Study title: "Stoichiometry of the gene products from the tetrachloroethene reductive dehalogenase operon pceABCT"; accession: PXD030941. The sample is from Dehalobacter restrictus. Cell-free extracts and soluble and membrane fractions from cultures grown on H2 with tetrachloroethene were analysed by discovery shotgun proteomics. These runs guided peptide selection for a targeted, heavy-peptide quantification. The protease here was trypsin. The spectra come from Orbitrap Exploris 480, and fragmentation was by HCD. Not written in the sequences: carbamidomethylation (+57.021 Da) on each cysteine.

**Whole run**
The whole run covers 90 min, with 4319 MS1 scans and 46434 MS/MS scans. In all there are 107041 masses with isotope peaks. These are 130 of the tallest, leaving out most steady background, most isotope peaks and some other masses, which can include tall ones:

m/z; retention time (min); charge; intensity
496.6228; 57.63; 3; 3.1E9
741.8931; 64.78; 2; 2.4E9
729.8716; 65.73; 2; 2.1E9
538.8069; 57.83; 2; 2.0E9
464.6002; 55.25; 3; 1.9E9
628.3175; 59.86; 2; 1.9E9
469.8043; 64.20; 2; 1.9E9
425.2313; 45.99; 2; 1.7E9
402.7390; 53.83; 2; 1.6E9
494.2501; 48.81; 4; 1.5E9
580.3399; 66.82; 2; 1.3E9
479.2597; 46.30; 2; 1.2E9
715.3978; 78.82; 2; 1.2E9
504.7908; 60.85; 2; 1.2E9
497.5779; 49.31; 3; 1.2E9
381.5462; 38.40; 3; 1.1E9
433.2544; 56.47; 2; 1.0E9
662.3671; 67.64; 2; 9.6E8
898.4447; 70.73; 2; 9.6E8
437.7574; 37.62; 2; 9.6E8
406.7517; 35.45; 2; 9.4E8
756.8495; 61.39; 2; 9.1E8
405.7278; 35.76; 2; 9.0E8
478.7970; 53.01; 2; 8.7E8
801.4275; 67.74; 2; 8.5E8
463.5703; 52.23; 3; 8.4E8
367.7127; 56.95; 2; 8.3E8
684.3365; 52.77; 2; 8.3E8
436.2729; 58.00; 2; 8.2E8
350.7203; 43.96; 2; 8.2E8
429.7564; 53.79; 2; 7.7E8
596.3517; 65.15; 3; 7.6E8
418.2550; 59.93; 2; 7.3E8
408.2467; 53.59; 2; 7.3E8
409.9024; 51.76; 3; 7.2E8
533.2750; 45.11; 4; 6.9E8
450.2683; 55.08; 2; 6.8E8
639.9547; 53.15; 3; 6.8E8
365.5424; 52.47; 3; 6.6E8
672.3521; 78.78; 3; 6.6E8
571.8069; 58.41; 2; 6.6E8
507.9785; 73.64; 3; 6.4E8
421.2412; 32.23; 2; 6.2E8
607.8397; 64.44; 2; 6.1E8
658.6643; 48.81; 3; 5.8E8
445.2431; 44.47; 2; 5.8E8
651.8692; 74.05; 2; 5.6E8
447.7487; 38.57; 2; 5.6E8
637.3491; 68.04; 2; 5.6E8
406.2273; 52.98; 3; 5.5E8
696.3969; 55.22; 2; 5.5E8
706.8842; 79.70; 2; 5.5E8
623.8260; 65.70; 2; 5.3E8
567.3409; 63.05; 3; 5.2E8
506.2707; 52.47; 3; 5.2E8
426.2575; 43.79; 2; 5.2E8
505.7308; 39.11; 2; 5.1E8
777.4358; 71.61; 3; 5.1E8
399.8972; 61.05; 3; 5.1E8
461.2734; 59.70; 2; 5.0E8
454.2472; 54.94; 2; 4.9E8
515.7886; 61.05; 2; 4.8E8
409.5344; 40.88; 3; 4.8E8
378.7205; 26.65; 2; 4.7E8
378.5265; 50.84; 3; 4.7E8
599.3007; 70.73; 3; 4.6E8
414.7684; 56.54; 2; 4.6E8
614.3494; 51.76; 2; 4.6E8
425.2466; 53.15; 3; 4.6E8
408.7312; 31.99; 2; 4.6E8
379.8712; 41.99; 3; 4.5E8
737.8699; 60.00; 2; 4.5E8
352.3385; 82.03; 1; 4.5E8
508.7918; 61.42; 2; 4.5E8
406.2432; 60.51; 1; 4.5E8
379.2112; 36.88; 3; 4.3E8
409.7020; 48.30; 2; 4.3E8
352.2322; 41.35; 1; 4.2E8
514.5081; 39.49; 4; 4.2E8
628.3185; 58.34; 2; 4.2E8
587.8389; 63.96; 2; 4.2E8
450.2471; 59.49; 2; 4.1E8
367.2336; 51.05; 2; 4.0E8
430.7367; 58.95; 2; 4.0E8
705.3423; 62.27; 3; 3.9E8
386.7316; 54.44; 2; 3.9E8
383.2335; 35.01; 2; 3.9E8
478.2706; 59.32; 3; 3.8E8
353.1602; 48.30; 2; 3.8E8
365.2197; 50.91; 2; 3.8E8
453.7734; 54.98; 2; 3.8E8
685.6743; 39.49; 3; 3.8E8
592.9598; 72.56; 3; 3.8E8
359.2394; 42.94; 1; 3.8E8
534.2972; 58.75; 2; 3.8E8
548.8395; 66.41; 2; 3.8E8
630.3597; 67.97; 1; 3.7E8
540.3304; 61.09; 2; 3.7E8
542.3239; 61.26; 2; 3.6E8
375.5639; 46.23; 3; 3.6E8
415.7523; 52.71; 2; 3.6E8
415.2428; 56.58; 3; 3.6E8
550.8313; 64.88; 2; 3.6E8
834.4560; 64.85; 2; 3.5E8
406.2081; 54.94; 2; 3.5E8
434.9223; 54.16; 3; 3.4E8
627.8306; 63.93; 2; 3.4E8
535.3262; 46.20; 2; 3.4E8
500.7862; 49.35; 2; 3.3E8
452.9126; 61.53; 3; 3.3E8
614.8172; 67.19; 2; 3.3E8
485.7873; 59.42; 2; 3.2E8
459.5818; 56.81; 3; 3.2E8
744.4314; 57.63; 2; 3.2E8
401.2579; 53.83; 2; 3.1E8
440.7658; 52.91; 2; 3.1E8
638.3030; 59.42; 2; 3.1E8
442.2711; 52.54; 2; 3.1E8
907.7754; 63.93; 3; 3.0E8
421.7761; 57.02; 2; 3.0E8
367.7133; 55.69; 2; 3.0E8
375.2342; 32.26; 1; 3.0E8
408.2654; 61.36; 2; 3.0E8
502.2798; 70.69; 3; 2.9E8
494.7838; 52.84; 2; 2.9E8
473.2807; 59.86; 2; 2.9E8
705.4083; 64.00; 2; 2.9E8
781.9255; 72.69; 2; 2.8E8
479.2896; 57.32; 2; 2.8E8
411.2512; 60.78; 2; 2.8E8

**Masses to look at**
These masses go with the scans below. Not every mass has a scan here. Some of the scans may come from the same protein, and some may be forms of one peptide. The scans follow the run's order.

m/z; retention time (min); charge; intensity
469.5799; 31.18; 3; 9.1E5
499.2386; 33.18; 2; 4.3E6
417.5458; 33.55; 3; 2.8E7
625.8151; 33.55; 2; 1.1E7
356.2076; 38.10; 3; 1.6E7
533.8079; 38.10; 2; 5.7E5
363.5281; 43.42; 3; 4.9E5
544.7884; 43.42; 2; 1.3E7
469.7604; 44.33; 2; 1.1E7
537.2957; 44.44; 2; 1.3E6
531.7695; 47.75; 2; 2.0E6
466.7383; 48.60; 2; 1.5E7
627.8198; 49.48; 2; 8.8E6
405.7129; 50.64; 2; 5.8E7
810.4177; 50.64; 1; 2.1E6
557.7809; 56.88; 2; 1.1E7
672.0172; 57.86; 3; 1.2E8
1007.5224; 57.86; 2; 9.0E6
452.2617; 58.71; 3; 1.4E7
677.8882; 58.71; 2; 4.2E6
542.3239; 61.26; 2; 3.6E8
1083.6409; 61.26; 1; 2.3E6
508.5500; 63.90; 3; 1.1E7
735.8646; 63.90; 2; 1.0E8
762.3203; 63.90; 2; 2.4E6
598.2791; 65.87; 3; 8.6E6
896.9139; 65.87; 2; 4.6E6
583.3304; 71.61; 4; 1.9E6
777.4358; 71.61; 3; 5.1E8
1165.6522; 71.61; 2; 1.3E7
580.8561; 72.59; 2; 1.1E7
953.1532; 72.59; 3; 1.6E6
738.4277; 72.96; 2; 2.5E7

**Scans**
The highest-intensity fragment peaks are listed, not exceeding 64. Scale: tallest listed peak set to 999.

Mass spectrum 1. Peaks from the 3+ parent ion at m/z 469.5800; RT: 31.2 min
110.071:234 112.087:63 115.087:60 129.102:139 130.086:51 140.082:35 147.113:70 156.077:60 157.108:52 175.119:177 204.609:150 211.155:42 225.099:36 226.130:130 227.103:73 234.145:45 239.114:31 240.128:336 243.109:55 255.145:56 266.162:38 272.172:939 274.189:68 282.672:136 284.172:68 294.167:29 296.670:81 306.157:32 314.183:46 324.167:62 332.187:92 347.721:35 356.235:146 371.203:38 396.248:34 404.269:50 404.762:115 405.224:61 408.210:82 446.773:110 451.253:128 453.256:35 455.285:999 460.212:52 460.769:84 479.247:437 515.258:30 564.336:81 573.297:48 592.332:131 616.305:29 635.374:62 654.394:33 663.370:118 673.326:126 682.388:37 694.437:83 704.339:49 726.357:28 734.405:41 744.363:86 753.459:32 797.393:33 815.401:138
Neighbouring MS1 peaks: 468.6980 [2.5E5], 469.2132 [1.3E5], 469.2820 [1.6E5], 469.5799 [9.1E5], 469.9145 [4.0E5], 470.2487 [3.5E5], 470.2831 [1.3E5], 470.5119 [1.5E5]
Peak identities:
  175.119 y1
  272.172 y2
  515.258 y4
  616.305 y5
  673.326 y6
  744.363 y7
  815.401 y8
  294.167 b2
  408.210 b3
  204.609 b3(2+)
  479.247 b4
  240.128 b4(2+)
  592.332 b5
  296.670 b5(2+)
  663.370 b6
  332.187 b6(2+)
  734.405 b7
  157.108 y1-H2O
  255.145 y2-NH3
  726.357 y7-H2O
  797.393 y8-H2O
  451.253 a4
  564.336 a5
  635.374 a6
  110.071 imm(H)
  112.087 imm(R-NH3)
Shortlist:
1. RHNAIAAGTQDPR | high

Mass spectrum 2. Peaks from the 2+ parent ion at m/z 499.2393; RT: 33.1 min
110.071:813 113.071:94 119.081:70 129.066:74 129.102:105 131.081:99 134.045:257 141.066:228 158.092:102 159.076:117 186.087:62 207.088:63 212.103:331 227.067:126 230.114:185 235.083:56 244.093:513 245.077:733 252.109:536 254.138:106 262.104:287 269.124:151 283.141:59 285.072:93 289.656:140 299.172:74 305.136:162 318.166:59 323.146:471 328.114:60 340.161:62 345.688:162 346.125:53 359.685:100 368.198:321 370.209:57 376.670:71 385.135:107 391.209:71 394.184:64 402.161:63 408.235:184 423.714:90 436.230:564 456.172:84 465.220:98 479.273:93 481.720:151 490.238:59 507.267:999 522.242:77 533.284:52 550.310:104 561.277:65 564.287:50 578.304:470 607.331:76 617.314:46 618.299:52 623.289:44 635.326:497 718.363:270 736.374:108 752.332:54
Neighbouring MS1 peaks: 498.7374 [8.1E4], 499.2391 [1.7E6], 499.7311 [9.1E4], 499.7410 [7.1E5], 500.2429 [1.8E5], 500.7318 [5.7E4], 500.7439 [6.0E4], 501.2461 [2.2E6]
Peak identities:
  134.045 y1
  262.104 y2
  252.109 b2
  323.146 b3
  436.230 b4
  507.267 b5
  254.138 b5(2+)
  578.304 b6
  289.656 b6(2+)
  635.326 b7
  318.166 b7(2+)
  736.374 b8
  244.093 y2-H2O
  245.077 y2-NH3
  346.125 y3-NH3
  402.161 y4-H2O
  235.083 b2-NH3
  305.136 b3-H2O
  561.277 b6-NH3
  617.314 b7-H2O
  618.299 b7-NH3
  718.363 b8-H2O
  359.685 b8-H2O(2+)
  423.714 b9-H2O(2+)
  408.235 a4
  479.273 a5
  550.310 a6
  607.331 a7
  490.238 parent-H2O(2+)
  129.066 internal AG
  131.081 internal GT-CO
  141.066 internal GT-H2O
  158.092 internal NA-CO
  159.076 internal GT
  186.087 internal NA
  212.103 internal TQ-H2O
  230.114 internal TQ
  299.172 internal NAI
  370.209 internal NAIA
  110.071 imm(H)
Shortlist:
1. HNAIAAGTQD | high

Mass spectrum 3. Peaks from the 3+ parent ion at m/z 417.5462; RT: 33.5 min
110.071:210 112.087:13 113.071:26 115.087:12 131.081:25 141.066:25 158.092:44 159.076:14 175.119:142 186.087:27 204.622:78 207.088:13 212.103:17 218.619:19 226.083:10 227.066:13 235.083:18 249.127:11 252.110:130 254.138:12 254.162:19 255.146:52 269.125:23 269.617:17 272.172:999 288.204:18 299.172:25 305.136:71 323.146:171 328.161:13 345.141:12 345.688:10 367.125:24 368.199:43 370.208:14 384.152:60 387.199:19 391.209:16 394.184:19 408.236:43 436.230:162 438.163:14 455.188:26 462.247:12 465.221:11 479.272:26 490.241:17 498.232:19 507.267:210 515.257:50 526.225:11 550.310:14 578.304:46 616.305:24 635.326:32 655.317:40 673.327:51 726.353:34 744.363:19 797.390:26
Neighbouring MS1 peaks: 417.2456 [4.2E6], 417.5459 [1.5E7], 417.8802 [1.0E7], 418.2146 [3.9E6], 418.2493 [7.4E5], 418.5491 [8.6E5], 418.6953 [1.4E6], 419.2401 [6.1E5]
Against scan 1, this peptide measures about 156.10 Da lighter. The peaks in common include scan 1's y1, y2, y4, y5, y6 and y7. Shifted by that mass, divided by the ion's charge: scan 1's b3 to 252.110 (b2 here), b4 to 323.146 (b3 here), b5 to 436.230 (b4 here), b5(2+) to 218.619 (b4(2+) here), b6 to 507.267 (b5 here).
Peak identities:
  175.119 y1
  272.172 y2
  387.199 y3
  515.257 y4
  616.305 y5
  673.327 y6
  744.363 y7
  252.110 b2
  323.146 b3
  436.230 b4
  218.619 b4(2+)
  507.267 b5
  254.138 b5(2+)
  578.304 b6
  635.326 b7
  158.092 y1-NH3
  254.162 y2-H2O
  255.146 y2-NH3
  498.232 y4-NH3
  249.127 y4-H2O(2+)
  655.317 y6-H2O
  328.161 y6-H2O(2+)
  726.353 y7-H2O
  797.390 y8-H2O
  235.083 b2-NH3
  305.136 b3-H2O
  408.236 a4
  479.272 a5
  550.310 a6
  131.081 internal GT-CO
  141.066 internal GT-H2O
  159.076 internal GT
  186.087 internal NA
  299.172 internal NAI
  345.141 internal TQD
  370.208 internal NAIA
  110.071 imm(H)
  112.087 imm(R-NH3)
Shortlist:
1. HNAIAAGTQDPR | high

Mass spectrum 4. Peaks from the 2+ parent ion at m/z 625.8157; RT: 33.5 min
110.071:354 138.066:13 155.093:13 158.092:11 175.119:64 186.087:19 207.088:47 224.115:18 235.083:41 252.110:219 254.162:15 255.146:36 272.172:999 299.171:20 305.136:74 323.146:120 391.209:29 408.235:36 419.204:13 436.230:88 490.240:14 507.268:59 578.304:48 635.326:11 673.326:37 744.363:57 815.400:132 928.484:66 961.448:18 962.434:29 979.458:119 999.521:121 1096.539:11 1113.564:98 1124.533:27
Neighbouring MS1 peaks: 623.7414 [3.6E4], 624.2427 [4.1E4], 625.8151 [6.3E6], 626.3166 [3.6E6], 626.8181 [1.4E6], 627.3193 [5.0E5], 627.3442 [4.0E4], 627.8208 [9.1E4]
Same neutral mass as scan 3, in a different charge state and at about the same time. Shared peaks include scan 3's b4, b5, b6, b7, y1, y2, y6 and y7.
Peak identities:
  175.119 y1
  272.172 y2
  673.326 y6
  744.363 y7
  815.400 y8
  928.484 y9
  999.521 y10
  1113.564 y11
  252.110 b2
  323.146 b3
  436.230 b4
  507.268 b5
  578.304 b6
  635.326 b7
  979.458 b10
  158.092 y1-NH3
  254.162 y2-H2O
  255.146 y2-NH3
  1096.539 y11-NH3
  235.083 b2-NH3
  305.136 b3-H2O
  419.204 b4-NH3
  961.448 b10-H2O
  962.434 b10-NH3
  224.115 a2
  408.235 a4
  186.087 internal NA
  299.171 internal NAI
  110.071 imm(H)
Shortlist:
1. HNAIAAGTQDPR | high

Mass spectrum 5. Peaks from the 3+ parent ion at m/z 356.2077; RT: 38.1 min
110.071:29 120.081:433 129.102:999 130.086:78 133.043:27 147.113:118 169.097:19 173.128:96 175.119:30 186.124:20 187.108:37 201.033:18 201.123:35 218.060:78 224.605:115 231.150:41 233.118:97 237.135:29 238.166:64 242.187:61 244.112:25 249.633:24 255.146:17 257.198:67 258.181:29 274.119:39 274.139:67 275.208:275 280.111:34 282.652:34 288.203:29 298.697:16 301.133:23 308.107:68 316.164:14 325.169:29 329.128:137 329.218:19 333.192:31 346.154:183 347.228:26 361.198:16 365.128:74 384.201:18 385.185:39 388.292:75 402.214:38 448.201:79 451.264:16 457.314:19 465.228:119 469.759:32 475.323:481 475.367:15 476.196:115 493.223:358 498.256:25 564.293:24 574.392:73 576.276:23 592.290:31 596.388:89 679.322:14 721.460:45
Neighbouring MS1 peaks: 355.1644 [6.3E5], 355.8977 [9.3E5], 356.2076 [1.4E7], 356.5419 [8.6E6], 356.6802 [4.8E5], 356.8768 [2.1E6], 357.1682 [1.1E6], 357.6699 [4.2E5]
Peak identities:
  147.113 y1
  275.208 y2
  388.292 y3
  475.323 y4
  238.166 y4(2+)
  574.392 y5
  721.460 y6
  469.759 y8(2+)
  186.124 b2
  346.154 b3
  493.223 b4
  592.290 b5
  679.322 b6
  129.102 y1-H2O
  130.086 y1-NH3
  257.198 y2-H2O
  258.181 y2-NH3
  457.314 y4-H2O
  169.097 b2-NH3
  329.128 b3-NH3
  476.196 b4-NH3
  465.228 a4
  564.293 a5
  173.128 internal SL-CO
  187.108 internal VS
  201.123 internal SL
  218.060 internal GC
  242.187 internal LK
  280.111 internal CF-CO
  308.107 internal CF
  329.218 internal SLK
  365.128 internal GCF
  120.081 imm(F)
  133.043 imm(C(cam))
Shortlist:
1. KGCFVSLKK | high

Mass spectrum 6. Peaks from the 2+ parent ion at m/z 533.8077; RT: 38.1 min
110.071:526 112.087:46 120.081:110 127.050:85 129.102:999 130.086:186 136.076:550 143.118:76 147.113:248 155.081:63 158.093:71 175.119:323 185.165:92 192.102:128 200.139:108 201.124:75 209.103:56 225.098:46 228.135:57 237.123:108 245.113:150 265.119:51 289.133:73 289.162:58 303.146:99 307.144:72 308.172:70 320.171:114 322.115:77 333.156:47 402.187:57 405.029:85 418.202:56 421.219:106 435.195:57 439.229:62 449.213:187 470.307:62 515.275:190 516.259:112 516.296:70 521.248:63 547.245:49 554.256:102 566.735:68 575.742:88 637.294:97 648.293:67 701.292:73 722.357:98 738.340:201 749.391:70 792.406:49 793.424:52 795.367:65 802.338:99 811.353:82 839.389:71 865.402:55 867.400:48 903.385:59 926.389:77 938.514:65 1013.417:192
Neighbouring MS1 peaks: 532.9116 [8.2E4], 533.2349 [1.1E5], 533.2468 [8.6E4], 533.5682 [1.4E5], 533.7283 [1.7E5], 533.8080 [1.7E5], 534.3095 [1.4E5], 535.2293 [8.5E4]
Peak identities:
  147.113 y1
  938.514 y8
  792.406 b7
  129.102 y1-H2O
  130.086 y1-NH3
  120.081 imm(F)
Shortlist:
1. KGCFVSLKK | fairly high

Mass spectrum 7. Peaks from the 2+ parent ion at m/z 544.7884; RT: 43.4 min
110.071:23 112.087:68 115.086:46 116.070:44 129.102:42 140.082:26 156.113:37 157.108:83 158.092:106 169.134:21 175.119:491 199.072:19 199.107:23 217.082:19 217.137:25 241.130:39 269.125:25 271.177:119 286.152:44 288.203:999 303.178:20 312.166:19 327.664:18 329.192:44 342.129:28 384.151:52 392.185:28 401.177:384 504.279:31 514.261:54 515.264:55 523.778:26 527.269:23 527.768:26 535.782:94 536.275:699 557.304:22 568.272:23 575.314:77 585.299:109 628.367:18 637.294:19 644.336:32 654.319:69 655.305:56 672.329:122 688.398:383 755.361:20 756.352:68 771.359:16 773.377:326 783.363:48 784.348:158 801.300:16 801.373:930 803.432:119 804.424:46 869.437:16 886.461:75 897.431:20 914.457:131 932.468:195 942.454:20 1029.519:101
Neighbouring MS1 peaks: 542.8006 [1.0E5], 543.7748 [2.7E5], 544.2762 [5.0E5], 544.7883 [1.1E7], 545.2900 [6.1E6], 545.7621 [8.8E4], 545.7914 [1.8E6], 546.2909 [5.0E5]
Peak identities:
  175.119 y1
  288.203 y2
  504.279 y4
  575.314 y5
  688.398 y6
  803.432 y7
  932.468 y8
  286.152 b2
  401.177 b3
  514.261 b4
  585.299 b5
  672.329 b6
  801.373 b7
  914.457 b8
  157.108 y1-H2O
  158.092 y1-NH3
  271.177 y2-NH3
  557.304 y5-H2O
  269.125 b2-NH3
  384.151 b3-NH3
  568.272 b5-NH3
  654.319 b6-H2O
  655.305 b6-NH3
  327.664 b6-H2O(2+)
  783.363 b7-H2O
  784.348 b7-NH3
  392.185 b7-H2O(2+)
  897.431 b8-NH3
  644.336 a6
  773.377 a7
  886.461 a8
  535.782 parent-H2O(2+)
  536.275 parent-NH3(2+)
  199.072 internal SE-H2O
  217.082 internal SE
  112.087 imm(R-NH3)
Shortlist:
1. REDLASEIR | high

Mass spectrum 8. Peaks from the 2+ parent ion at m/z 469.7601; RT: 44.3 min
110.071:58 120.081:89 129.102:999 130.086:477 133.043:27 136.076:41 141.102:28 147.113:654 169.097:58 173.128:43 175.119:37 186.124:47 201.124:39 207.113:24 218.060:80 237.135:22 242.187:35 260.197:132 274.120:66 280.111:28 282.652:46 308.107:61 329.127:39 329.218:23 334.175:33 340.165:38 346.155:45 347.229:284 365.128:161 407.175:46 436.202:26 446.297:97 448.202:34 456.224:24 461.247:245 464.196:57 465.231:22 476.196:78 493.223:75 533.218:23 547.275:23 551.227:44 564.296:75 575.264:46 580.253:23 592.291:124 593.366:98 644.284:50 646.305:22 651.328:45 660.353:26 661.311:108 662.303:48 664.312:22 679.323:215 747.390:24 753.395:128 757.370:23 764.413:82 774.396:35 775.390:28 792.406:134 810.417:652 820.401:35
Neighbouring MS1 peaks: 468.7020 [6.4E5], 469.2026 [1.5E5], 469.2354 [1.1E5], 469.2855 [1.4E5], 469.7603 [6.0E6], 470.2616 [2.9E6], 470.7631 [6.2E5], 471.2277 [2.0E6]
Relative to scan 6, the neutral mass is about 128.10 Da lighter. Shared peaks include scan 6's b7 and y1. Shifted by that mass: that scan's y8 to 810.417 (y7 here).
Peak identities:
  147.113 y1
  260.197 y2
  347.229 y3
  446.297 y4
  593.366 y5
  753.395 y6
  810.417 y7
  186.124 b2
  346.155 b3
  493.223 b4
  592.291 b5
  679.323 b6
  340.165 b6(2+)
  792.406 b7
  129.102 y1-H2O
  130.086 y1-NH3
  242.187 y2-H2O
  329.218 y3-H2O
  169.097 b2-NH3
  329.127 b3-NH3
  476.196 b4-NH3
  575.264 b5-NH3
  661.311 b6-H2O
  662.303 b6-NH3
  774.396 b7-H2O
  465.231 a4
  564.296 a5
  651.328 a6
  764.413 a7
  461.247 parent-NH3(2+)
  173.128 internal SL-CO
  201.124 internal SL
  218.060 internal GC
  280.111 internal CF-CO
  308.107 internal CF
  334.175 internal FVS
  365.128 internal GCF
  407.175 internal CFV
  464.196 internal GCFV
  120.081 imm(F)
  133.043 imm(C(cam))
Shortlist:
1. KGCFVSLK | high

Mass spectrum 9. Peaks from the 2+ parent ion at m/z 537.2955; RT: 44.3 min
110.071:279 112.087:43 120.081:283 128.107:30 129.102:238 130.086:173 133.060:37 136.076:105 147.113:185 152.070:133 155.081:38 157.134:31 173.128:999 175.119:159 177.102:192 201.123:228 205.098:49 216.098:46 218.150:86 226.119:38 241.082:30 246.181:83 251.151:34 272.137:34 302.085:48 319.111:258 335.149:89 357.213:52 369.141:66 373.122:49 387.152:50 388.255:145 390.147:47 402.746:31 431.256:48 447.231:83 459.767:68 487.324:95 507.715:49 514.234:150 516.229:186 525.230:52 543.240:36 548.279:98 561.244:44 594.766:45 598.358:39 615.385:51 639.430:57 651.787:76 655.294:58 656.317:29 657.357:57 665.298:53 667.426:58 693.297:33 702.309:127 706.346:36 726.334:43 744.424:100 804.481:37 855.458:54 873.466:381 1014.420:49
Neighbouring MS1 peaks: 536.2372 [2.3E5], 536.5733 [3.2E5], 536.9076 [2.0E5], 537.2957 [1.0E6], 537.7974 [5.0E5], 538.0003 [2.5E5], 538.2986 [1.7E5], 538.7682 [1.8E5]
Peak identities:
  147.113 y1
  218.150 y2
  388.255 y4
  487.324 y5
  615.385 y6
  744.424 y7
  873.466 y8
  201.123 b2
  129.102 y1-H2O
  130.086 y1-NH3
  598.358 y6-NH3
  855.458 y8-H2O
  726.334 b7-NH3
  173.128 a2
  369.141 internal EEQ-H2O
  387.152 internal EEQ
Shortlist:
1. TVEEQVGIAK | high

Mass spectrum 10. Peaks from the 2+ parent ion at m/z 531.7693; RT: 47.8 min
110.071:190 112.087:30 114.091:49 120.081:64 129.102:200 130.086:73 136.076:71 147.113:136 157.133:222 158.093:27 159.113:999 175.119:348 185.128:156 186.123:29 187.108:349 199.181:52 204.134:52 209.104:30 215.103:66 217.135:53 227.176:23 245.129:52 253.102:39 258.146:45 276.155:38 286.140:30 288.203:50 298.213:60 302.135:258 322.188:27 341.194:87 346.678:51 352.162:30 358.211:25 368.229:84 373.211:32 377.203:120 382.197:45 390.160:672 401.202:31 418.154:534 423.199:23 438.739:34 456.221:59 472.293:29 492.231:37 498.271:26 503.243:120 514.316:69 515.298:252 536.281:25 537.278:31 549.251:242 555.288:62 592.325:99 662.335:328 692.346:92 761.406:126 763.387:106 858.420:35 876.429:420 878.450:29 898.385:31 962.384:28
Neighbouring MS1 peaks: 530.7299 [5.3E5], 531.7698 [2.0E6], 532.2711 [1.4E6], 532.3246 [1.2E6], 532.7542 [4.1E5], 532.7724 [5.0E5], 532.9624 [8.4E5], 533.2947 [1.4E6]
Peak identities:
  147.113 y1
  276.155 y2
  377.203 y3
  492.231 y4
  549.251 y5
  662.335 y6
  761.406 y7
  876.429 y8
  187.108 b2
  302.135 b3
  401.202 b4
  129.102 y1-H2O
  130.086 y1-NH3
  258.146 y2-H2O
  858.420 y8-H2O
  159.113 a2
  373.211 a4
  215.103 internal VD
  286.140 internal LGD
Shortlist:
1. SVDVLGDTEK | high

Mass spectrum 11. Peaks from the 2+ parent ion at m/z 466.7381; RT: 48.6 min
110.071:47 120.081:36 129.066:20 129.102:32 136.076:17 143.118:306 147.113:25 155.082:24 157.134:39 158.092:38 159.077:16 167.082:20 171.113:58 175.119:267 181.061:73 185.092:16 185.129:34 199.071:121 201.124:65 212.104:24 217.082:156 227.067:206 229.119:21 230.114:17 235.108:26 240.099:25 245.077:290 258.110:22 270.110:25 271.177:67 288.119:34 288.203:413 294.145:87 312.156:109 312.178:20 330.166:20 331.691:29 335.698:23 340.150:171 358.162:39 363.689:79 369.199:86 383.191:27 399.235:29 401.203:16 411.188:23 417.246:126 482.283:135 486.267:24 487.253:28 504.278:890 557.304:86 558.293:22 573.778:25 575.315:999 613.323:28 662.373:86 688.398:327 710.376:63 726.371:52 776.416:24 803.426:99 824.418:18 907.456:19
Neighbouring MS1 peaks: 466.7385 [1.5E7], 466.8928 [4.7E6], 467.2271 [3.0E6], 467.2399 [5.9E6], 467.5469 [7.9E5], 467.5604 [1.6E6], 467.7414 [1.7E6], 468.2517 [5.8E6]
Compared with scan 7, the neutral mass is about 156.10 Da lighter. The peaks in common include scan 7's y1, y2, y4, y5, y6 and y7. Shifted by that mass: scan 7's b3 to 245.077 (b2 here), b4 to 358.162 (b3 here).
Peak identities:
  175.119 y1
  288.203 y2
  417.246 y3
  504.278 y4
  575.315 y5
  688.398 y6
  803.426 y7
  245.077 b2
  358.162 b3
  158.092 y1-NH3
  271.177 y2-NH3
  399.235 y3-H2O
  486.267 y4-H2O
  487.253 y4-NH3
  557.304 y5-H2O
  558.293 y5-NH3
  335.698 y6-H2O(2+)
  227.067 b2-H2O
  340.150 b3-H2O
  411.188 b4-H2O
  217.082 a2
  330.166 a3
  157.134 internal LA-CO
  159.077 internal AS
  185.129 internal LA
  201.124 internal DL-CO
  229.119 internal DL
  270.110 internal ASE-H2O
  288.119 internal ASE
  401.203 internal LASE
Shortlist:
1. EDLASEIR | high

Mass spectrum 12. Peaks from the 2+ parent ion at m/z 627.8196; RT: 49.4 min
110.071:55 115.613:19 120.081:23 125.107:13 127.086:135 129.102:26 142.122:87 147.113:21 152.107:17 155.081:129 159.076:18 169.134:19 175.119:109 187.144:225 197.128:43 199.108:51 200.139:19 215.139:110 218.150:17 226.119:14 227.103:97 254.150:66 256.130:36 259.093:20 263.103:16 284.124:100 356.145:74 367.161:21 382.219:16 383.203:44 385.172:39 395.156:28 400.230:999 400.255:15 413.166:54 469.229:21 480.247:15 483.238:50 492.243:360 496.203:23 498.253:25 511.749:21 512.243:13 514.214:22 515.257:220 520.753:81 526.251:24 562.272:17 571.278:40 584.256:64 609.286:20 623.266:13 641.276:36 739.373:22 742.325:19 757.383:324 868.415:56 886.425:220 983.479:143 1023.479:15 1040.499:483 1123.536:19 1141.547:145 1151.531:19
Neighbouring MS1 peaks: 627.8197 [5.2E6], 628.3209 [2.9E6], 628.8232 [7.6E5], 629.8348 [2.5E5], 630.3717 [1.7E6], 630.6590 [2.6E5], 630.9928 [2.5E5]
Peak identities:
  175.119 y1
  400.230 y3
  515.257 y4
  757.383 y6
  886.425 y7
  983.479 y8
  492.243 y8(2+)
  1040.499 y9
  520.753 y9(2+)
  1141.547 y10
  571.278 y10(2+)
  215.139 b2
  498.253 b5
  382.219 y3-H2O
  383.203 y3-NH3
  739.373 y6-H2O
  868.415 y7-H2O
  483.238 y8-H2O(2+)
  1023.479 y9-NH3
  511.749 y9-H2O(2+)
  512.243 y9-NH3(2+)
  1123.536 y10-H2O
  562.272 y10-H2O(2+)
  197.128 b2-H2O
  254.150 b3-H2O
  480.247 b5-H2O
  609.286 b6-H2O
  187.144 a2
  127.086 internal GP-CO
  155.081 internal GP
  159.076 internal TG
  199.108 internal PE-CO
  226.119 internal PQ
  227.103 internal PE
  256.130 internal TGP
  259.093 internal EE
  284.124 internal GPE
  356.145 internal PEE
  385.172 internal TGPE
  413.166 internal GPEE
  469.229 internal PEEL
  584.256 internal PEELD
Shortlist:
1. ITGPEELDPQR | high

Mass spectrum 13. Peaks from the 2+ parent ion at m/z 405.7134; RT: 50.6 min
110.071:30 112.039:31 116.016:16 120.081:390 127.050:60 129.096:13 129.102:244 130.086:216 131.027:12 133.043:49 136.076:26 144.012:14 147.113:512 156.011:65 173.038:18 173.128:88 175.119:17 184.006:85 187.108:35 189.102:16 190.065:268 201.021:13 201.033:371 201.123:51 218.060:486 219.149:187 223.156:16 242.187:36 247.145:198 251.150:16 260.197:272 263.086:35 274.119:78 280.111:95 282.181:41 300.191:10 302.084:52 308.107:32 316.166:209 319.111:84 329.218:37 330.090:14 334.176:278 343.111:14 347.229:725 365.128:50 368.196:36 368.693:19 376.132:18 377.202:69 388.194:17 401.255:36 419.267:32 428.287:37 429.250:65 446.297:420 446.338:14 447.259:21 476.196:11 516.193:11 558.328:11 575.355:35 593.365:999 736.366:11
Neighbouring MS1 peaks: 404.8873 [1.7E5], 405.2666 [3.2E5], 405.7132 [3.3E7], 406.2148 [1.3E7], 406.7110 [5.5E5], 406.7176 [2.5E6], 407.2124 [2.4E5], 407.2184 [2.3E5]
Against scan 8, the neutral mass is about 128.09 Da lighter. The peaks in common include scan 8's y1, y2, y3, y4 and y5. Shifted by that mass: that scan's b3 to 218.060 (b2 here), b4 to 365.128 (b3 here).
Peak identities:
  147.113 y1
  260.197 y2
  347.229 y3
  446.297 y4
  593.365 y5
  377.202 y6(2+)
  218.060 b2
  365.128 b3
  129.102 y1-H2O
  130.086 y1-NH3
  242.187 y2-H2O
  329.218 y3-H2O
  428.287 y4-H2O
  575.355 y5-H2O
  736.366 y6-NH3
  368.196 y6-H2O(2+)
  368.693 y6-NH3(2+)
  190.065 a2
  173.128 internal SL-CO
  187.108 internal VS
  201.123 internal SL
  219.149 internal FV-CO
  247.145 internal FV
  280.111 internal CF-CO
  282.181 internal VSL-H2O
  300.191 internal VSL
  308.107 internal CF
  316.166 internal FVS-H2O
  334.176 internal FVS
  447.259 internal FVSL
  120.081 imm(F)
  133.043 imm(C(cam))
Shortlist:
1. GCFVSLK | high

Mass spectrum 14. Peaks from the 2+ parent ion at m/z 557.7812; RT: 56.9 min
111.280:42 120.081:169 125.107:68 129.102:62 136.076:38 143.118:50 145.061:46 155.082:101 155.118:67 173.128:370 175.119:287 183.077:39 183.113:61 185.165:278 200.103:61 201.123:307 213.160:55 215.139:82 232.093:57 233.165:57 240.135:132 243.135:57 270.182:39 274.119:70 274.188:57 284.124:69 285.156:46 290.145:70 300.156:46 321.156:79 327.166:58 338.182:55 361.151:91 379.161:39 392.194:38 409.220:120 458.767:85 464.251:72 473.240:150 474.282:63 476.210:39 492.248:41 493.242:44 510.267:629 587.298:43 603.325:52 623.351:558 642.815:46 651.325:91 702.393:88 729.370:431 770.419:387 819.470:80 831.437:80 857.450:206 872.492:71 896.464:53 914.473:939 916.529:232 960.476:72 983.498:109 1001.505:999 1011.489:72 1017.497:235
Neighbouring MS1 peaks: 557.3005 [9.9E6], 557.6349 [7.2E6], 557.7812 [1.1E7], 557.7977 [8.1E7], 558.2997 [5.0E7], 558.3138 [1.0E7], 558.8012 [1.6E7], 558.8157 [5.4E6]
Peak identities:
  175.119 y1
  474.282 y3
  603.325 y4
  702.393 y5
  831.437 y6
  960.476 y7
  1017.497 y8
  155.082 b2
  284.124 b3
Shortlist:
1. PGEEVELWR | fairly high

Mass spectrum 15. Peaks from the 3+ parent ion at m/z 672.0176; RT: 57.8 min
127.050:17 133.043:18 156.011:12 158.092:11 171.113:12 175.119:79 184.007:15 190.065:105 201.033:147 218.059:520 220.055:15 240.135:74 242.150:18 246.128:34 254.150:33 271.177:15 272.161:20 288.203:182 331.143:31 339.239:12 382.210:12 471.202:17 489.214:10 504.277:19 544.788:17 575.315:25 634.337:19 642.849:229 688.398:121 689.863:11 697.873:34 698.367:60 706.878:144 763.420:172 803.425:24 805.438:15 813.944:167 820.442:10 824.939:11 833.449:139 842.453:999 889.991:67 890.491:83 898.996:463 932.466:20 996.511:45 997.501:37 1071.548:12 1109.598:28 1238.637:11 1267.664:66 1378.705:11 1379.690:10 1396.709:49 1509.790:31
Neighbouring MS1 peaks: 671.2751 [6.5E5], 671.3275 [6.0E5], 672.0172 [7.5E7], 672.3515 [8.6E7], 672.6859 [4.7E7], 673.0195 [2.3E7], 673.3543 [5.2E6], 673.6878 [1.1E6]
Against scan 7, the neutral mass is about 925.47 Da heavier. The peaks in common include that scan's y1, y2, y4, y5, y6, y7 and y8.
Peak identities:
  175.119 y1
  288.203 y2
  504.277 y4
  575.315 y5
  688.398 y6
  803.425 y7
  932.466 y8
  544.788 y9(2+)
  642.849 y11(2+)
  706.878 y12(2+)
  763.420 y13(2+)
  813.944 y14(2+)
  842.453 y15(2+)
  898.996 y16(2+)
  218.059 b2
  331.143 b3
  489.214 b5
  158.092 y1-NH3
  271.177 y2-NH3
  1071.548 y9-NH3
  1267.664 y11-NH3
  634.337 y11-NH3(2+)
  697.873 y12-H2O(2+)
  698.367 y12-NH3(2+)
  805.438 y14-NH3(2+)
  833.449 y15-H2O(2+)
  889.991 y16-H2O(2+)
  890.491 y16-NH3(2+)
  471.202 b5-H2O
  190.065 a2
  171.113 internal IG
  242.150 internal IQ
  254.150 internal IGT-H2O
  272.161 internal IGT
  133.043 imm(C(cam))
Shortlist:
1. GCIGTIQPVREDLASEIR | high

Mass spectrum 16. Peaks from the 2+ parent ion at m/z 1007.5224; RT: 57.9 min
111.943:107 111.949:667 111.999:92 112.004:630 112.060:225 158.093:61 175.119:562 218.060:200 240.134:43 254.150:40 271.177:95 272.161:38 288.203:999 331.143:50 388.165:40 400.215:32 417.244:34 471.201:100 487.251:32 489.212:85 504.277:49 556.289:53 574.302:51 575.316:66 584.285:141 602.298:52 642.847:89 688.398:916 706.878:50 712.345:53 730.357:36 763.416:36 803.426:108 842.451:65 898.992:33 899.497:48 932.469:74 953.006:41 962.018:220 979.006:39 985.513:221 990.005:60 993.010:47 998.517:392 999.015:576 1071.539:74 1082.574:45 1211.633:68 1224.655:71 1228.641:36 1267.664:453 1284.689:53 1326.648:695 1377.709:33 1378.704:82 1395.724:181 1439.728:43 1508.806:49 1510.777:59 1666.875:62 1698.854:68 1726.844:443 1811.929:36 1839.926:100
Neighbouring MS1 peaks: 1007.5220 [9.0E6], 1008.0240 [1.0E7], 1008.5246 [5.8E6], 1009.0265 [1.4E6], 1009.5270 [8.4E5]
Same neutral mass as scan 15, in a different charge state and at about the same time. The peaks in common include that scan's y6, y7, y8, y11(2+), y12(2+), y13(2+), y15(2+) and y16(2+).
Peak identities:
  175.119 y1
  288.203 y2
  417.244 y3
  504.277 y4
  575.316 y5
  688.398 y6
  803.426 y7
  932.469 y8
  1284.689 y11
  642.847 y11(2+)
  706.878 y12(2+)
  763.416 y13(2+)
  842.451 y15(2+)
  898.992 y16(2+)
  979.006 y17(2+)
  218.060 b2
  331.143 b3
  388.165 b4
  489.212 b5
  602.298 b6
  730.357 b7
  1082.574 b10
  1211.633 b11
  1326.648 b12
  1439.728 b13
  1510.777 b14
  1726.844 b16
  1839.926 b17
  158.093 y1-NH3
  271.177 y2-NH3
  400.215 y3-NH3
  487.251 y4-NH3
  1071.539 y9-NH3
  1267.664 y11-NH3
  1395.724 y12-NH3
  1508.806 y13-NH3
  1666.875 y15-NH3
  471.201 b5-H2O
  584.285 b6-H2O
  712.345 b7-H2O
  574.302 a6
  1698.854 a16
  1811.929 a17
  998.517 parent-H2O(2+)
  999.015 parent-NH3(2+)
  254.150 internal IGT-H2O
  272.161 internal IGT
  899.497 y16(2+) isotope
Shortlist:
1. GCIGTIQPVREDLASEIR | high

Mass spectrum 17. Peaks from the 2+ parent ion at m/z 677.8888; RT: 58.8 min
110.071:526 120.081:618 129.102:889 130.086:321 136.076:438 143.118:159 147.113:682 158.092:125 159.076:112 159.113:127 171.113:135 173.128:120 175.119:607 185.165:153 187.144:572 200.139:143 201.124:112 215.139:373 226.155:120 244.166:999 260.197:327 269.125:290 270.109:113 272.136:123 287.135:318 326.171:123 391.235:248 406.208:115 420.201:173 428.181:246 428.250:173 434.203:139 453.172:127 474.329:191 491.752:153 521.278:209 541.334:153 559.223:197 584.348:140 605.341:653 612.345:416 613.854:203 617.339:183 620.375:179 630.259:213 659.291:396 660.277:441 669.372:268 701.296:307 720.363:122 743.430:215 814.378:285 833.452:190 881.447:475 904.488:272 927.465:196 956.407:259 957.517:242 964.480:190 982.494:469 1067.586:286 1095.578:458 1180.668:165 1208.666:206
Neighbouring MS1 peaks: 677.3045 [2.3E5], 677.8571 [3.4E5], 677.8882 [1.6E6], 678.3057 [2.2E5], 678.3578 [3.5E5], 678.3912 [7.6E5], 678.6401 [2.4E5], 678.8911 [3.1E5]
Peak identities:
  147.113 y1
  260.197 y2
  474.329 y4
  743.430 y7
  620.375 y11(2+)
  272.136 b2
  612.345 b5
  881.447 b8
  982.494 b9
  491.752 b9(2+)
  1095.578 b10
  1208.666 b11
  129.102 y1-H2O
  130.086 y1-NH3
  964.480 b9-H2O
  584.348 a5
  1067.586 a10
  1180.668 a11
  669.372 parent-NH3(2+)
  270.109 internal PGD
Shortlist:
1. DRLNIPGDTLLK | high

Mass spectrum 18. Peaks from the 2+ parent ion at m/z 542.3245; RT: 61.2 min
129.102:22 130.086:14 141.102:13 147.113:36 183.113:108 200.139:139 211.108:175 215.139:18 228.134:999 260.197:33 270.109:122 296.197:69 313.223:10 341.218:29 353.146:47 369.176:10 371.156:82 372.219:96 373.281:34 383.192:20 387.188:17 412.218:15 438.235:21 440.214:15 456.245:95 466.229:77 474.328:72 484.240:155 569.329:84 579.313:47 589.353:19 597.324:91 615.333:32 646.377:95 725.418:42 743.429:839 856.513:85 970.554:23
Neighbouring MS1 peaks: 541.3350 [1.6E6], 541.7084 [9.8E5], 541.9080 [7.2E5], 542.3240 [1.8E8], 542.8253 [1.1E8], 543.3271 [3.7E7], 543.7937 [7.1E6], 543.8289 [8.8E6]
Against scan 17, the neutral mass is about 271.13 Da lighter. Recurring here: that scan's y1, y2, y4 and y7. Moved by the same mass: scan 17's b5 to 341.218 (b3 here).
Peak identities:
  147.113 y1
  260.197 y2
  373.281 y3
  474.328 y4
  589.353 y5
  646.377 y6
  743.429 y7
  372.219 y7(2+)
  856.513 y8
  970.554 y9
  228.134 b2
  341.218 b3
  129.102 y1-H2O
  130.086 y1-NH3
  725.418 y7-H2O
  211.108 b2-NH3
  200.139 a2
  313.223 a3
  215.139 internal TL
  270.109 internal PGD
  371.156 internal PGDT
  383.192 internal IPGD
  387.188 internal GDTL
  484.240 internal PGDTL
  597.324 internal PGDTLL
Shortlist:
1. LNIPGDTLLK | high

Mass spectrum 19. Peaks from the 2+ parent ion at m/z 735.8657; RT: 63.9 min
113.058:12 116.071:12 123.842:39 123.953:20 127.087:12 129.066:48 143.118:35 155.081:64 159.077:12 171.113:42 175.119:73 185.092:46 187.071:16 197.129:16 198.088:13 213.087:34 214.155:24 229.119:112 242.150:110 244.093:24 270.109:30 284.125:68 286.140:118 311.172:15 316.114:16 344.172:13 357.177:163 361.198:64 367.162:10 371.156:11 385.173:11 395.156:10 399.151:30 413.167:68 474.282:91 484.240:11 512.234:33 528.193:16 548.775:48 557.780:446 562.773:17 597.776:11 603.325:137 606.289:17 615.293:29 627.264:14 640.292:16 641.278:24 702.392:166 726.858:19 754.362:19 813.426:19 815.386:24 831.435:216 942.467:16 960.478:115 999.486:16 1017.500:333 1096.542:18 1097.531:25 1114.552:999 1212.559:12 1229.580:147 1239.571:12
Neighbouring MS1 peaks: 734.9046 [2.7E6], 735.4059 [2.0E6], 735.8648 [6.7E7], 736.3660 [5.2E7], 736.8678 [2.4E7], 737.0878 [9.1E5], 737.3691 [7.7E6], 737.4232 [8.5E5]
Relative to scan 14, the neutral mass is about 356.17 Da heavier. Shared peaks include scan 14's y1, y3, y4, y5, y6, y7 and y8. Moved by the same mass: that scan's b3 to 640.292 (b7 here).
Peak identities:
  175.119 y1
  361.198 y2
  474.282 y3
  603.325 y4
  702.392 y5
  831.435 y6
  960.478 y7
  1017.500 y8
  1114.552 y9
  557.780 y9(2+)
  1229.580 y10
  615.293 y10(2+)
  129.066 b2
  242.150 b3
  357.177 b4
  640.292 b7
  344.172 y2-NH3
  813.426 y6-H2O
  942.467 y7-H2O
  999.486 y8-H2O
  1096.542 y9-H2O
  1097.531 y9-NH3
  548.775 y9-H2O(2+)
  1212.559 y10-NH3
  606.289 y10-H2O(2+)
  214.155 a3
  726.858 parent-H2O(2+)
  127.087 internal PG-CO
  143.118 internal GI-CO
  155.081 internal PG
  159.077 internal GE-CO
  171.113 internal GI
  185.092 internal DP-CO
  187.071 internal GE
  213.087 internal DP
  229.119 internal ID
  270.109 internal DPG
  284.125 internal PGE
  286.140 internal GID
  316.114 internal GEE
  399.151 internal DPGE
  413.167 internal PGEE
  512.234 internal PGEEV
  641.278 internal PGEEVE
Shortlist:
1. AGIDPGEEVELWR | high

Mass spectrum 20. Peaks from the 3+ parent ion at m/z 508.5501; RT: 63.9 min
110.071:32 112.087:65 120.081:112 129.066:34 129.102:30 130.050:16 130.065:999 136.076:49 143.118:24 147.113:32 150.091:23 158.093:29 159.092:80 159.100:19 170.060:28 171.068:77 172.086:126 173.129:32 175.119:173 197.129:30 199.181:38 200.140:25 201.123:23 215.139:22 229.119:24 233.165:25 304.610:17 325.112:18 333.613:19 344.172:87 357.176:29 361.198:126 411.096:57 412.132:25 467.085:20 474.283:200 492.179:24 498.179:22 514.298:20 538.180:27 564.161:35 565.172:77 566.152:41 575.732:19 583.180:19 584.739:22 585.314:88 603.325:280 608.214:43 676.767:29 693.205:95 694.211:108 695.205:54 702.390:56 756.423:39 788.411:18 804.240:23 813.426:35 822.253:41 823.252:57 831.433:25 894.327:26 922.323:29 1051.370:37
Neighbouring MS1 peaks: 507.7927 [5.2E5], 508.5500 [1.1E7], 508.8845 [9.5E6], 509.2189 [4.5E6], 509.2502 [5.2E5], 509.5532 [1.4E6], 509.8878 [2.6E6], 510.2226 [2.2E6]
Compared with scan 19, the neutral mass is about 52.91 Da heavier. The peaks in common include scan 19's b2, y1, y2, y3, y4, y5 and y6. Moved by the same mass: that scan's b7 to 693.205.
Peak identities:
  175.119 y1
  361.198 y2
  474.283 y3
  603.325 y4
  702.390 y5
  831.433 y6
  129.066 b2
  564.161 b6
  693.205 b7
  822.253 b8
  158.093 y1-NH3
  344.172 y2-NH3
  585.314 y4-H2O
  813.426 y6-H2O
  804.240 b8-H2O
  112.087 imm(R-NH3)
  159.092 imm(W)
Shortlist:
1. AGIDPGEEVELWR and an iron(III) ion in place of three protons (+52.911 Da), position not fixed by the fragments | fairly high

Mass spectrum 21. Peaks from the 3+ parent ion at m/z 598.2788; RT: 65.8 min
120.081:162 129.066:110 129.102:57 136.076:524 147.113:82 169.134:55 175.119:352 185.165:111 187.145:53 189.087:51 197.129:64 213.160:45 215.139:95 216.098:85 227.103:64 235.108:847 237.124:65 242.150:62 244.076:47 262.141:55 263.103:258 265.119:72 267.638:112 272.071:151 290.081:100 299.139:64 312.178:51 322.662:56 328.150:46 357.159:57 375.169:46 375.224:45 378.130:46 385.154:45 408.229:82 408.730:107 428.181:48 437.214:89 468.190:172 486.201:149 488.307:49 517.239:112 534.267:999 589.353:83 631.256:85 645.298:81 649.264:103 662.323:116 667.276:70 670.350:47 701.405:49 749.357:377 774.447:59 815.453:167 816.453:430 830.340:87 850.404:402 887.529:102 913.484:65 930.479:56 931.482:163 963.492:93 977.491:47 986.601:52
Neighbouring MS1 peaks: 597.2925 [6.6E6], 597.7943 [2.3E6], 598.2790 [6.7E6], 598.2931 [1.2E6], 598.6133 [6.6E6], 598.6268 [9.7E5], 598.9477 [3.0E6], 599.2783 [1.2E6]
Peak identities:
  175.119 y1
  437.214 y3
  534.267 y4
  267.638 y4(2+)
  662.323 y5
  749.357 y6
  850.404 y7
  963.492 y8
  290.081 b2
  667.276 b5
  830.340 b6
  517.239 y4-NH3
  645.298 y5-NH3
  322.662 y5-H2O(2+)
  272.071 b2-H2O
  385.154 b3-H2O
  486.201 b4-H2O
  649.264 b5-H2O
  375.169 a3
  187.145 internal LT-CO
  189.087 internal TS
  197.129 internal LT-H2O
  215.139 internal LT
  216.098 internal SQ
  237.124 internal TY-CO
  265.119 internal TY
  428.181 internal TYY
  120.081 imm(F)
  136.076 imm(Y)
Shortlist:
1. ECLTYYLTSQPFDR | high
Probably co-isolated: DFDPETLLDK, 2+, precursor 596.79. Ions: y1 147.113, y2 262.141, b2 263.103, y3 375.224, b3 378.130, y4 488.307, y5 589.353, y7 815.453, y8 930.479

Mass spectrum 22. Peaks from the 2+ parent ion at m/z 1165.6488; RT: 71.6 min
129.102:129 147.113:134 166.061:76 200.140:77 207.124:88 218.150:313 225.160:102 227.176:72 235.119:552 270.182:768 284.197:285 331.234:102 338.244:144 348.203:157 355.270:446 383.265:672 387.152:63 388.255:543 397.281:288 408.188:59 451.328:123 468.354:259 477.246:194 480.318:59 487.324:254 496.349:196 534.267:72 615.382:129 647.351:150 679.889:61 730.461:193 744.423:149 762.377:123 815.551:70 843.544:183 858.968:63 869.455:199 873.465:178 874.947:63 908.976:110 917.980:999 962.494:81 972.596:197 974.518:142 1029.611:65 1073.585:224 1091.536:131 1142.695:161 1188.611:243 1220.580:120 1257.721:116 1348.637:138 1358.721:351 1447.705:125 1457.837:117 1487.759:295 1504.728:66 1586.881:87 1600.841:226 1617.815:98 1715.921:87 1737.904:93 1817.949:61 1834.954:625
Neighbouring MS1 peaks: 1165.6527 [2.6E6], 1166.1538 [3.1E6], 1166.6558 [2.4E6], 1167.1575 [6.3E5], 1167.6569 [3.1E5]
Relative to scan 9, this peptide measures about 1256.71 Da heavier. Recurring here: that scan's y1, y2, y4, y5, y6, y7 and y8. Shifted by that mass: that scan's b2 to 1457.837 (b14 here).
Peak identities:
  147.113 y1
  218.150 y2
  331.234 y3
  388.255 y4
  487.324 y5
  615.382 y6
  744.423 y7
  873.465 y8
  1073.585 y10
  1188.611 y11
  1358.721 y13
  1487.759 y14
  1600.841 y15
  1737.904 y16
  869.455 y16(2+)
  1834.954 y17
  917.980 y17(2+)
  974.518 y18(2+)
  270.182 b3
  383.265 b4
  496.349 b5
  730.461 b7
  843.544 b8
  972.596 b9
  1029.611 b10
  1142.695 b11
  1257.721 b12
  679.889 b13(2+)
  1457.837 b14
  1586.881 b15
  1715.921 b16
  200.140 y2-H2O
  908.976 y17-H2O(2+)
  129.102 a2
  355.270 a4
  468.354 a5
  815.551 a8
  207.124 internal PH-CO
  227.176 internal LL
  235.119 internal PH
  284.197 internal GLL
  348.203 internal LPH
  387.152 internal EEQ
  397.281 internal GLLL
  477.246 internal PHLE
  534.267 internal PHLEG
  647.351 internal PHLEGI
Shortlist:
1. VGLLLPHLEGIDTVEEQVGIAK | high

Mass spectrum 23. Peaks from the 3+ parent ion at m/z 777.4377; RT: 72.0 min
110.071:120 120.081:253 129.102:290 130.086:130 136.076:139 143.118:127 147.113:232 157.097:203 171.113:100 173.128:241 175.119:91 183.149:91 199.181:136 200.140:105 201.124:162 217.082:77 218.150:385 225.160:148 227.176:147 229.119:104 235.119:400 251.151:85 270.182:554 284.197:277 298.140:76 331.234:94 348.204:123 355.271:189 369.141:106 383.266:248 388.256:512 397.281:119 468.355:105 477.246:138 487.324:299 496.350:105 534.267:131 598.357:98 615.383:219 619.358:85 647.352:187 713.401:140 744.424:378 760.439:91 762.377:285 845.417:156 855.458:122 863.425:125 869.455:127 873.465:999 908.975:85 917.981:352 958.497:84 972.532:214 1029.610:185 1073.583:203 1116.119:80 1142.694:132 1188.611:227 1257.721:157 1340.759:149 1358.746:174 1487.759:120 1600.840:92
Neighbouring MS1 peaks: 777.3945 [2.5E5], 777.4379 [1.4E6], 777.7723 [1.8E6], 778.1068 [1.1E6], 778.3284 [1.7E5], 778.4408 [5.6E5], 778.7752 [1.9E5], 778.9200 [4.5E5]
The same neutral mass as scan 22, at another charge and at about the same time. The peaks in common include scan 22's y7, y8, y10, y11, y14, y15, y16(2+) and y17(2+).
Peak identities:
  147.113 y1
  218.150 y2
  331.234 y3
  388.256 y4
  487.324 y5
  615.383 y6
  744.424 y7
  873.465 y8
  972.532 y9
  1073.583 y10
  1188.611 y11
  1487.759 y14
  1600.840 y15
  869.455 y16(2+)
  917.981 y17(2+)
  1116.119 y21(2+)
  157.097 b2
  270.182 b3
  383.266 b4
  496.350 b5
  1029.610 b10
  1142.694 b11
  1257.721 b12
  130.086 y1-NH3
  200.140 y2-H2O
  201.124 y2-NH3
  598.357 y6-NH3
  855.458 y8-H2O
  908.975 y17-H2O(2+)
  1340.759 b13-H2O
  129.102 a2
  355.271 a4
  468.355 a5
  143.118 internal GL-CO
  171.113 internal GL
  199.181 internal LL-CO
  217.082 internal DT
  227.176 internal LL
  229.119 internal ID
  235.119 internal PH
  251.151 internal HL
  284.197 internal GLL
  348.204 internal LPH
  397.281 internal GLLL
  477.246 internal PHLE
  534.267 internal PHLEG
  647.352 internal PHLEGI
  110.071 imm(H)
Shortlist:
1. VGLLLPHLEGIDTVEEQVGIAK | high

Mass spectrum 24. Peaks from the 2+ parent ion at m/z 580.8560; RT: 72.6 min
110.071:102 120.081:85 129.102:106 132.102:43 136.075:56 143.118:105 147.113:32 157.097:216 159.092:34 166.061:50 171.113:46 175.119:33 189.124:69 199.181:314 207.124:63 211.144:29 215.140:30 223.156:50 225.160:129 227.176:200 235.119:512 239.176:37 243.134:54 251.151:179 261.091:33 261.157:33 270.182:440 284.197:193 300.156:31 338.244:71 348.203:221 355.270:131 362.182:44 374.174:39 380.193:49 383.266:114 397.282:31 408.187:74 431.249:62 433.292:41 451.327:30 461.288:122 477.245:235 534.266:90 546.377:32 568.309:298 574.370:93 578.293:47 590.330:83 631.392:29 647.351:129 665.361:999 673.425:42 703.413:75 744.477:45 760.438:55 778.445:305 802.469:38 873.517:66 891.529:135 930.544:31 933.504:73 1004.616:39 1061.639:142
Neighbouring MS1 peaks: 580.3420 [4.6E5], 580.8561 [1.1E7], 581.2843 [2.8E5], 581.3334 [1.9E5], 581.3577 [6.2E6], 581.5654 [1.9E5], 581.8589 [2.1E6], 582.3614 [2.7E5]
Against scan 22, this peptide measures about 1169.59 Da lighter. Shared peaks include that scan's b3 and b4. Shifted by that mass: that scan's y15 to 431.249 (y4 here), y16 to 568.309 (y5 here), y17 to 665.361 (y6 here).
Peak identities:
  132.102 y1
  189.124 y2
  431.249 y4
  568.309 y5
  665.361 y6
  778.445 y7
  891.529 y8
  1004.616 y9
  1061.639 y10
  157.097 b2
  270.182 b3
  383.266 b4
  171.113 y2-H2O
  300.156 y3-H2O
  647.351 y6-H2O
  760.438 y7-H2O
  873.517 y8-H2O
  129.102 a2
  355.270 a4
  199.181 internal LL-CO
  207.124 internal PH-CO
  211.144 internal LP
  215.140 internal LE-CO
  223.156 internal HL-CO
  227.176 internal LL
  235.119 internal PH
  243.134 internal LE
  251.151 internal HL
  284.197 internal GLL
  348.203 internal LPH
  362.182 internal HLE-H2O
  380.193 internal HLE
  397.282 internal GLLL
  461.288 internal LLPH
  477.245 internal PHLE
  534.266 internal PHLEG
  110.071 imm(H)
Shortlist:
1. VGLLLPHLEGI | high

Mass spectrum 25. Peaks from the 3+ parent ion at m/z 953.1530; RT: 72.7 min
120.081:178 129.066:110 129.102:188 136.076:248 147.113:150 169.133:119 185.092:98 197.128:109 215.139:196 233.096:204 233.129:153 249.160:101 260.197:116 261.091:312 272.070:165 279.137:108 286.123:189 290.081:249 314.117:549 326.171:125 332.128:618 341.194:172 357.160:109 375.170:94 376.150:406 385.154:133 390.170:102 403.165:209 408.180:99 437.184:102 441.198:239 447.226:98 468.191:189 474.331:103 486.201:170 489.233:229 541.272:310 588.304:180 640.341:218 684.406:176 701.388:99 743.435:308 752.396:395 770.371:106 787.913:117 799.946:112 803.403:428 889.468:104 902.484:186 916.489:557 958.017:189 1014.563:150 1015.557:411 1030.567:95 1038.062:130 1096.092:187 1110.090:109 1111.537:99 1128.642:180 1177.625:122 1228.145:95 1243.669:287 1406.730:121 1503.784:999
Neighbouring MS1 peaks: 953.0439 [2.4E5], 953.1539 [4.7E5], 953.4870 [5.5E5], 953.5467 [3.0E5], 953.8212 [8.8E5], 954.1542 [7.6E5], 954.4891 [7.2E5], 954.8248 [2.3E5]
Compared with scan 17, this peptide measures about 1502.67 Da heavier. Recurring here: scan 17's y1, y2, y4 and y7.
Peak identities:
  147.113 y1
  260.197 y2
  474.331 y4
  743.435 y7
  799.946 y14(2+)
  958.017 y17(2+)
  1014.563 y18(2+)
  1096.092 y19(2+)
  1177.625 y20(2+)
  1228.145 y21(2+)
  290.081 b2
  403.165 b3
  129.102 y1-H2O
  272.070 b2-H2O
  385.154 b3-H2O
  486.201 b4-H2O
  375.170 a3
  120.081 imm(F)
  136.076 imm(Y)
Shortlist:
1. ECLTYYLTSQPFDRLNIPGDTLLK | fairly high
Probably co-isolated: EMAAPYDLVLYVAEHGK, 2+, precursor 953.47. Ions: b2 261.091, b3 332.128, y3 341.194, y5 541.272, y6 640.341, y7 803.403, y8 916.489, y9 1015.557, y10 1128.642, y11 1243.669, y12 1406.730, y13 1503.784

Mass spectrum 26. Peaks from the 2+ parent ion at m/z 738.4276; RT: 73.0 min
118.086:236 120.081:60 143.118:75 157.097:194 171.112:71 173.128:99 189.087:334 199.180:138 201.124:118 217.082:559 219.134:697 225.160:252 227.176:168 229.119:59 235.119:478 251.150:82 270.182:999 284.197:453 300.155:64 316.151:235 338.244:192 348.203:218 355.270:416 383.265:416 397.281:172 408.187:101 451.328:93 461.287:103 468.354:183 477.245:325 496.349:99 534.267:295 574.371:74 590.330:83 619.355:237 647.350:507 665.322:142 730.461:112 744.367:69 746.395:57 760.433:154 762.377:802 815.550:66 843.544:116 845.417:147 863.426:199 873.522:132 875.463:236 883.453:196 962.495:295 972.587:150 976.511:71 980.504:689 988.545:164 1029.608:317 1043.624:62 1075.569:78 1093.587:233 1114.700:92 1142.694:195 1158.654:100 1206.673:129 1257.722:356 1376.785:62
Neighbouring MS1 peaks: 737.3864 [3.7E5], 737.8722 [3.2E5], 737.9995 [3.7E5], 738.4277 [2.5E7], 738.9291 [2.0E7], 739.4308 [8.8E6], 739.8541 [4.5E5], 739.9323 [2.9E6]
Relative to scan 24, this peptide measures about 315.14 Da heavier. The peaks in common include that scan's b2, b3 and b4. Moved by the same mass: scan 24's y4 to 746.395 (y7 here), y5 to 883.453 (y8 here), y6 to 980.504 (y9 here), y7 to 1093.587 (y10 here), y8 to 1206.673 (y11 here).
Peak identities:
  118.086 y1
  219.134 y2
  746.395 y7
  883.453 y8
  980.504 y9
  1093.587 y10
  1206.673 y11
  1376.785 y13
  157.097 b2
  270.182 b3
  383.265 b4
  496.349 b5
  730.461 b7
  843.544 b8
  972.587 b9
  1029.608 b10
  1142.694 b11
  1257.722 b12
  201.124 y2-H2O
  316.151 y3-H2O
  962.495 y9-H2O
  1075.569 y10-H2O
  355.270 a4
  468.354 a5
  815.550 a8
  1114.700 a11
  143.118 internal GL-CO
  171.112 internal GL
  189.087 internal DT-CO
  199.180 internal LL-CO
  217.082 internal DT
  227.176 internal LL
  229.119 internal ID
  235.119 internal PH
  251.150 internal HL
  284.197 internal GLL
  300.155 internal LEG
  348.203 internal LPH
  397.281 internal GLLL
  461.287 internal LLPH
  477.245 internal PHLE
  534.267 internal PHLEG
  647.350 internal PHLEGI
Shortlist:
1. VGLLLPHLEGIDTV | high

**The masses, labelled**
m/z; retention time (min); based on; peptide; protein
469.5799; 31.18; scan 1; RHNAIAAGTQDPR; AMMECR1 domain-containing protein (Q6EXA5)
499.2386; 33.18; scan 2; HNAIAAGTQD; AMMECR1 domain-containing protein (Q6EXA5)
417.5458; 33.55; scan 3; HNAIAAGTQDPR; AMMECR1 domain-containing protein (Q6EXA5)
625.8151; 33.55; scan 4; HNAIAAGTQDPR; AMMECR1 domain-containing protein (Q6EXA5)
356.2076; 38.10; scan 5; KGCFVSLKK; AMMECR1 domain-containing protein (Q6EXA5)
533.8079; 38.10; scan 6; KGCFVSLKK; AMMECR1 domain-containing protein (Q6EXA5)
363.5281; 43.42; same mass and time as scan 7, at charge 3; REDLASEIR; AMMECR1 domain-containing protein (Q6EXA5)
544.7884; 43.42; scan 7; REDLASEIR; AMMECR1 domain-containing protein (Q6EXA5)
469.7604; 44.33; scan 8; KGCFVSLK; AMMECR1 domain-containing protein (Q6EXA5)
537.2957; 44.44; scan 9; TVEEQVGIAK; AMMECR1 domain-containing protein (Q6EXA5)
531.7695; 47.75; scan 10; SVDVLGDTEK; AMMECR1 domain-containing protein (Q6EXA5)
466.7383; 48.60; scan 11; EDLASEIR; AMMECR1 domain-containing protein (Q6EXA5)
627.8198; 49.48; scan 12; ITGPEELDPQR; AMMECR1 domain-containing protein (Q6EXA5)
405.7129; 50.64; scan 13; GCFVSLK; AMMECR1 domain-containing protein (Q6EXA5)
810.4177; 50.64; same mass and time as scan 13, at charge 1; GCFVSLK; AMMECR1 domain-containing protein (Q6EXA5)
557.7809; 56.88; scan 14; PGEEVELWR; AMMECR1 domain-containing protein (Q6EXA5)
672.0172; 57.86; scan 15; GCIGTIQPVREDLASEIR; AMMECR1 domain-containing protein (Q6EXA5)
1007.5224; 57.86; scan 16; GCIGTIQPVREDLASEIR; AMMECR1 domain-containing protein (Q6EXA5)
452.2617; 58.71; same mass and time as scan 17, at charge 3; DRLNIPGDTLLK; AMMECR1 domain-containing protein (Q6EXA5)
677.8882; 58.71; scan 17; DRLNIPGDTLLK; AMMECR1 domain-containing protein (Q6EXA5)
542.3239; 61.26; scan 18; LNIPGDTLLK; AMMECR1 domain-containing protein (Q6EXA5)
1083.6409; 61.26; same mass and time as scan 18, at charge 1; LNIPGDTLLK; AMMECR1 domain-containing protein (Q6EXA5)
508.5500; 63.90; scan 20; AGIDPGEEVELWR plus an iron(III) ion in place of three protons (+52.911 Da), site not determined; AMMECR1 domain-containing protein (Q6EXA5)
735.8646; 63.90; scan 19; AGIDPGEEVELWR; AMMECR1 domain-containing protein (Q6EXA5)
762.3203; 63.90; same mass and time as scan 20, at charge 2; AGIDPGEEVELWR with an iron(III) ion in place of three protons (+52.911 Da) (unlocalised); AMMECR1 domain-containing protein (Q6EXA5)
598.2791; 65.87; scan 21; ECLTYYLTSQPFDR; AMMECR1 domain-containing protein (Q6EXA5)
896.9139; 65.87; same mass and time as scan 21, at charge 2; ECLTYYLTSQPFDR; AMMECR1 domain-containing protein (Q6EXA5)
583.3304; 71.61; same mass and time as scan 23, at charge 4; VGLLLPHLEGIDTVEEQVGIAK; AMMECR1 domain-containing protein (Q6EXA5)
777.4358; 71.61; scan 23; VGLLLPHLEGIDTVEEQVGIAK; AMMECR1 domain-containing protein (Q6EXA5)
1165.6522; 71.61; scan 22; VGLLLPHLEGIDTVEEQVGIAK; AMMECR1 domain-containing protein (Q6EXA5)
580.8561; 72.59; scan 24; VGLLLPHLEGI; AMMECR1 domain-containing protein (Q6EXA5)
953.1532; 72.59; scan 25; ECLTYYLTSQPFDRLNIPGDTLLK; AMMECR1 domain-containing protein (Q6EXA5)
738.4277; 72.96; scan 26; VGLLLPHLEGIDTV; AMMECR1 domain-containing protein (Q6EXA5)

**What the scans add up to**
- Scans 1, 2, 3, 4, 5, 6, 7, 8, 9, 10, 11, 12, 13, 14, 15, 16, 17, 18, 19, 20, 21, 22, 23, 24, 25 and 26: 21 peptides of AMMECR1 domain-containing protein (Q6EXA5). These scans cover residues 261-284, 287-295, 301-330, 345-365, 376-397 and 400-412 of its 420 residues.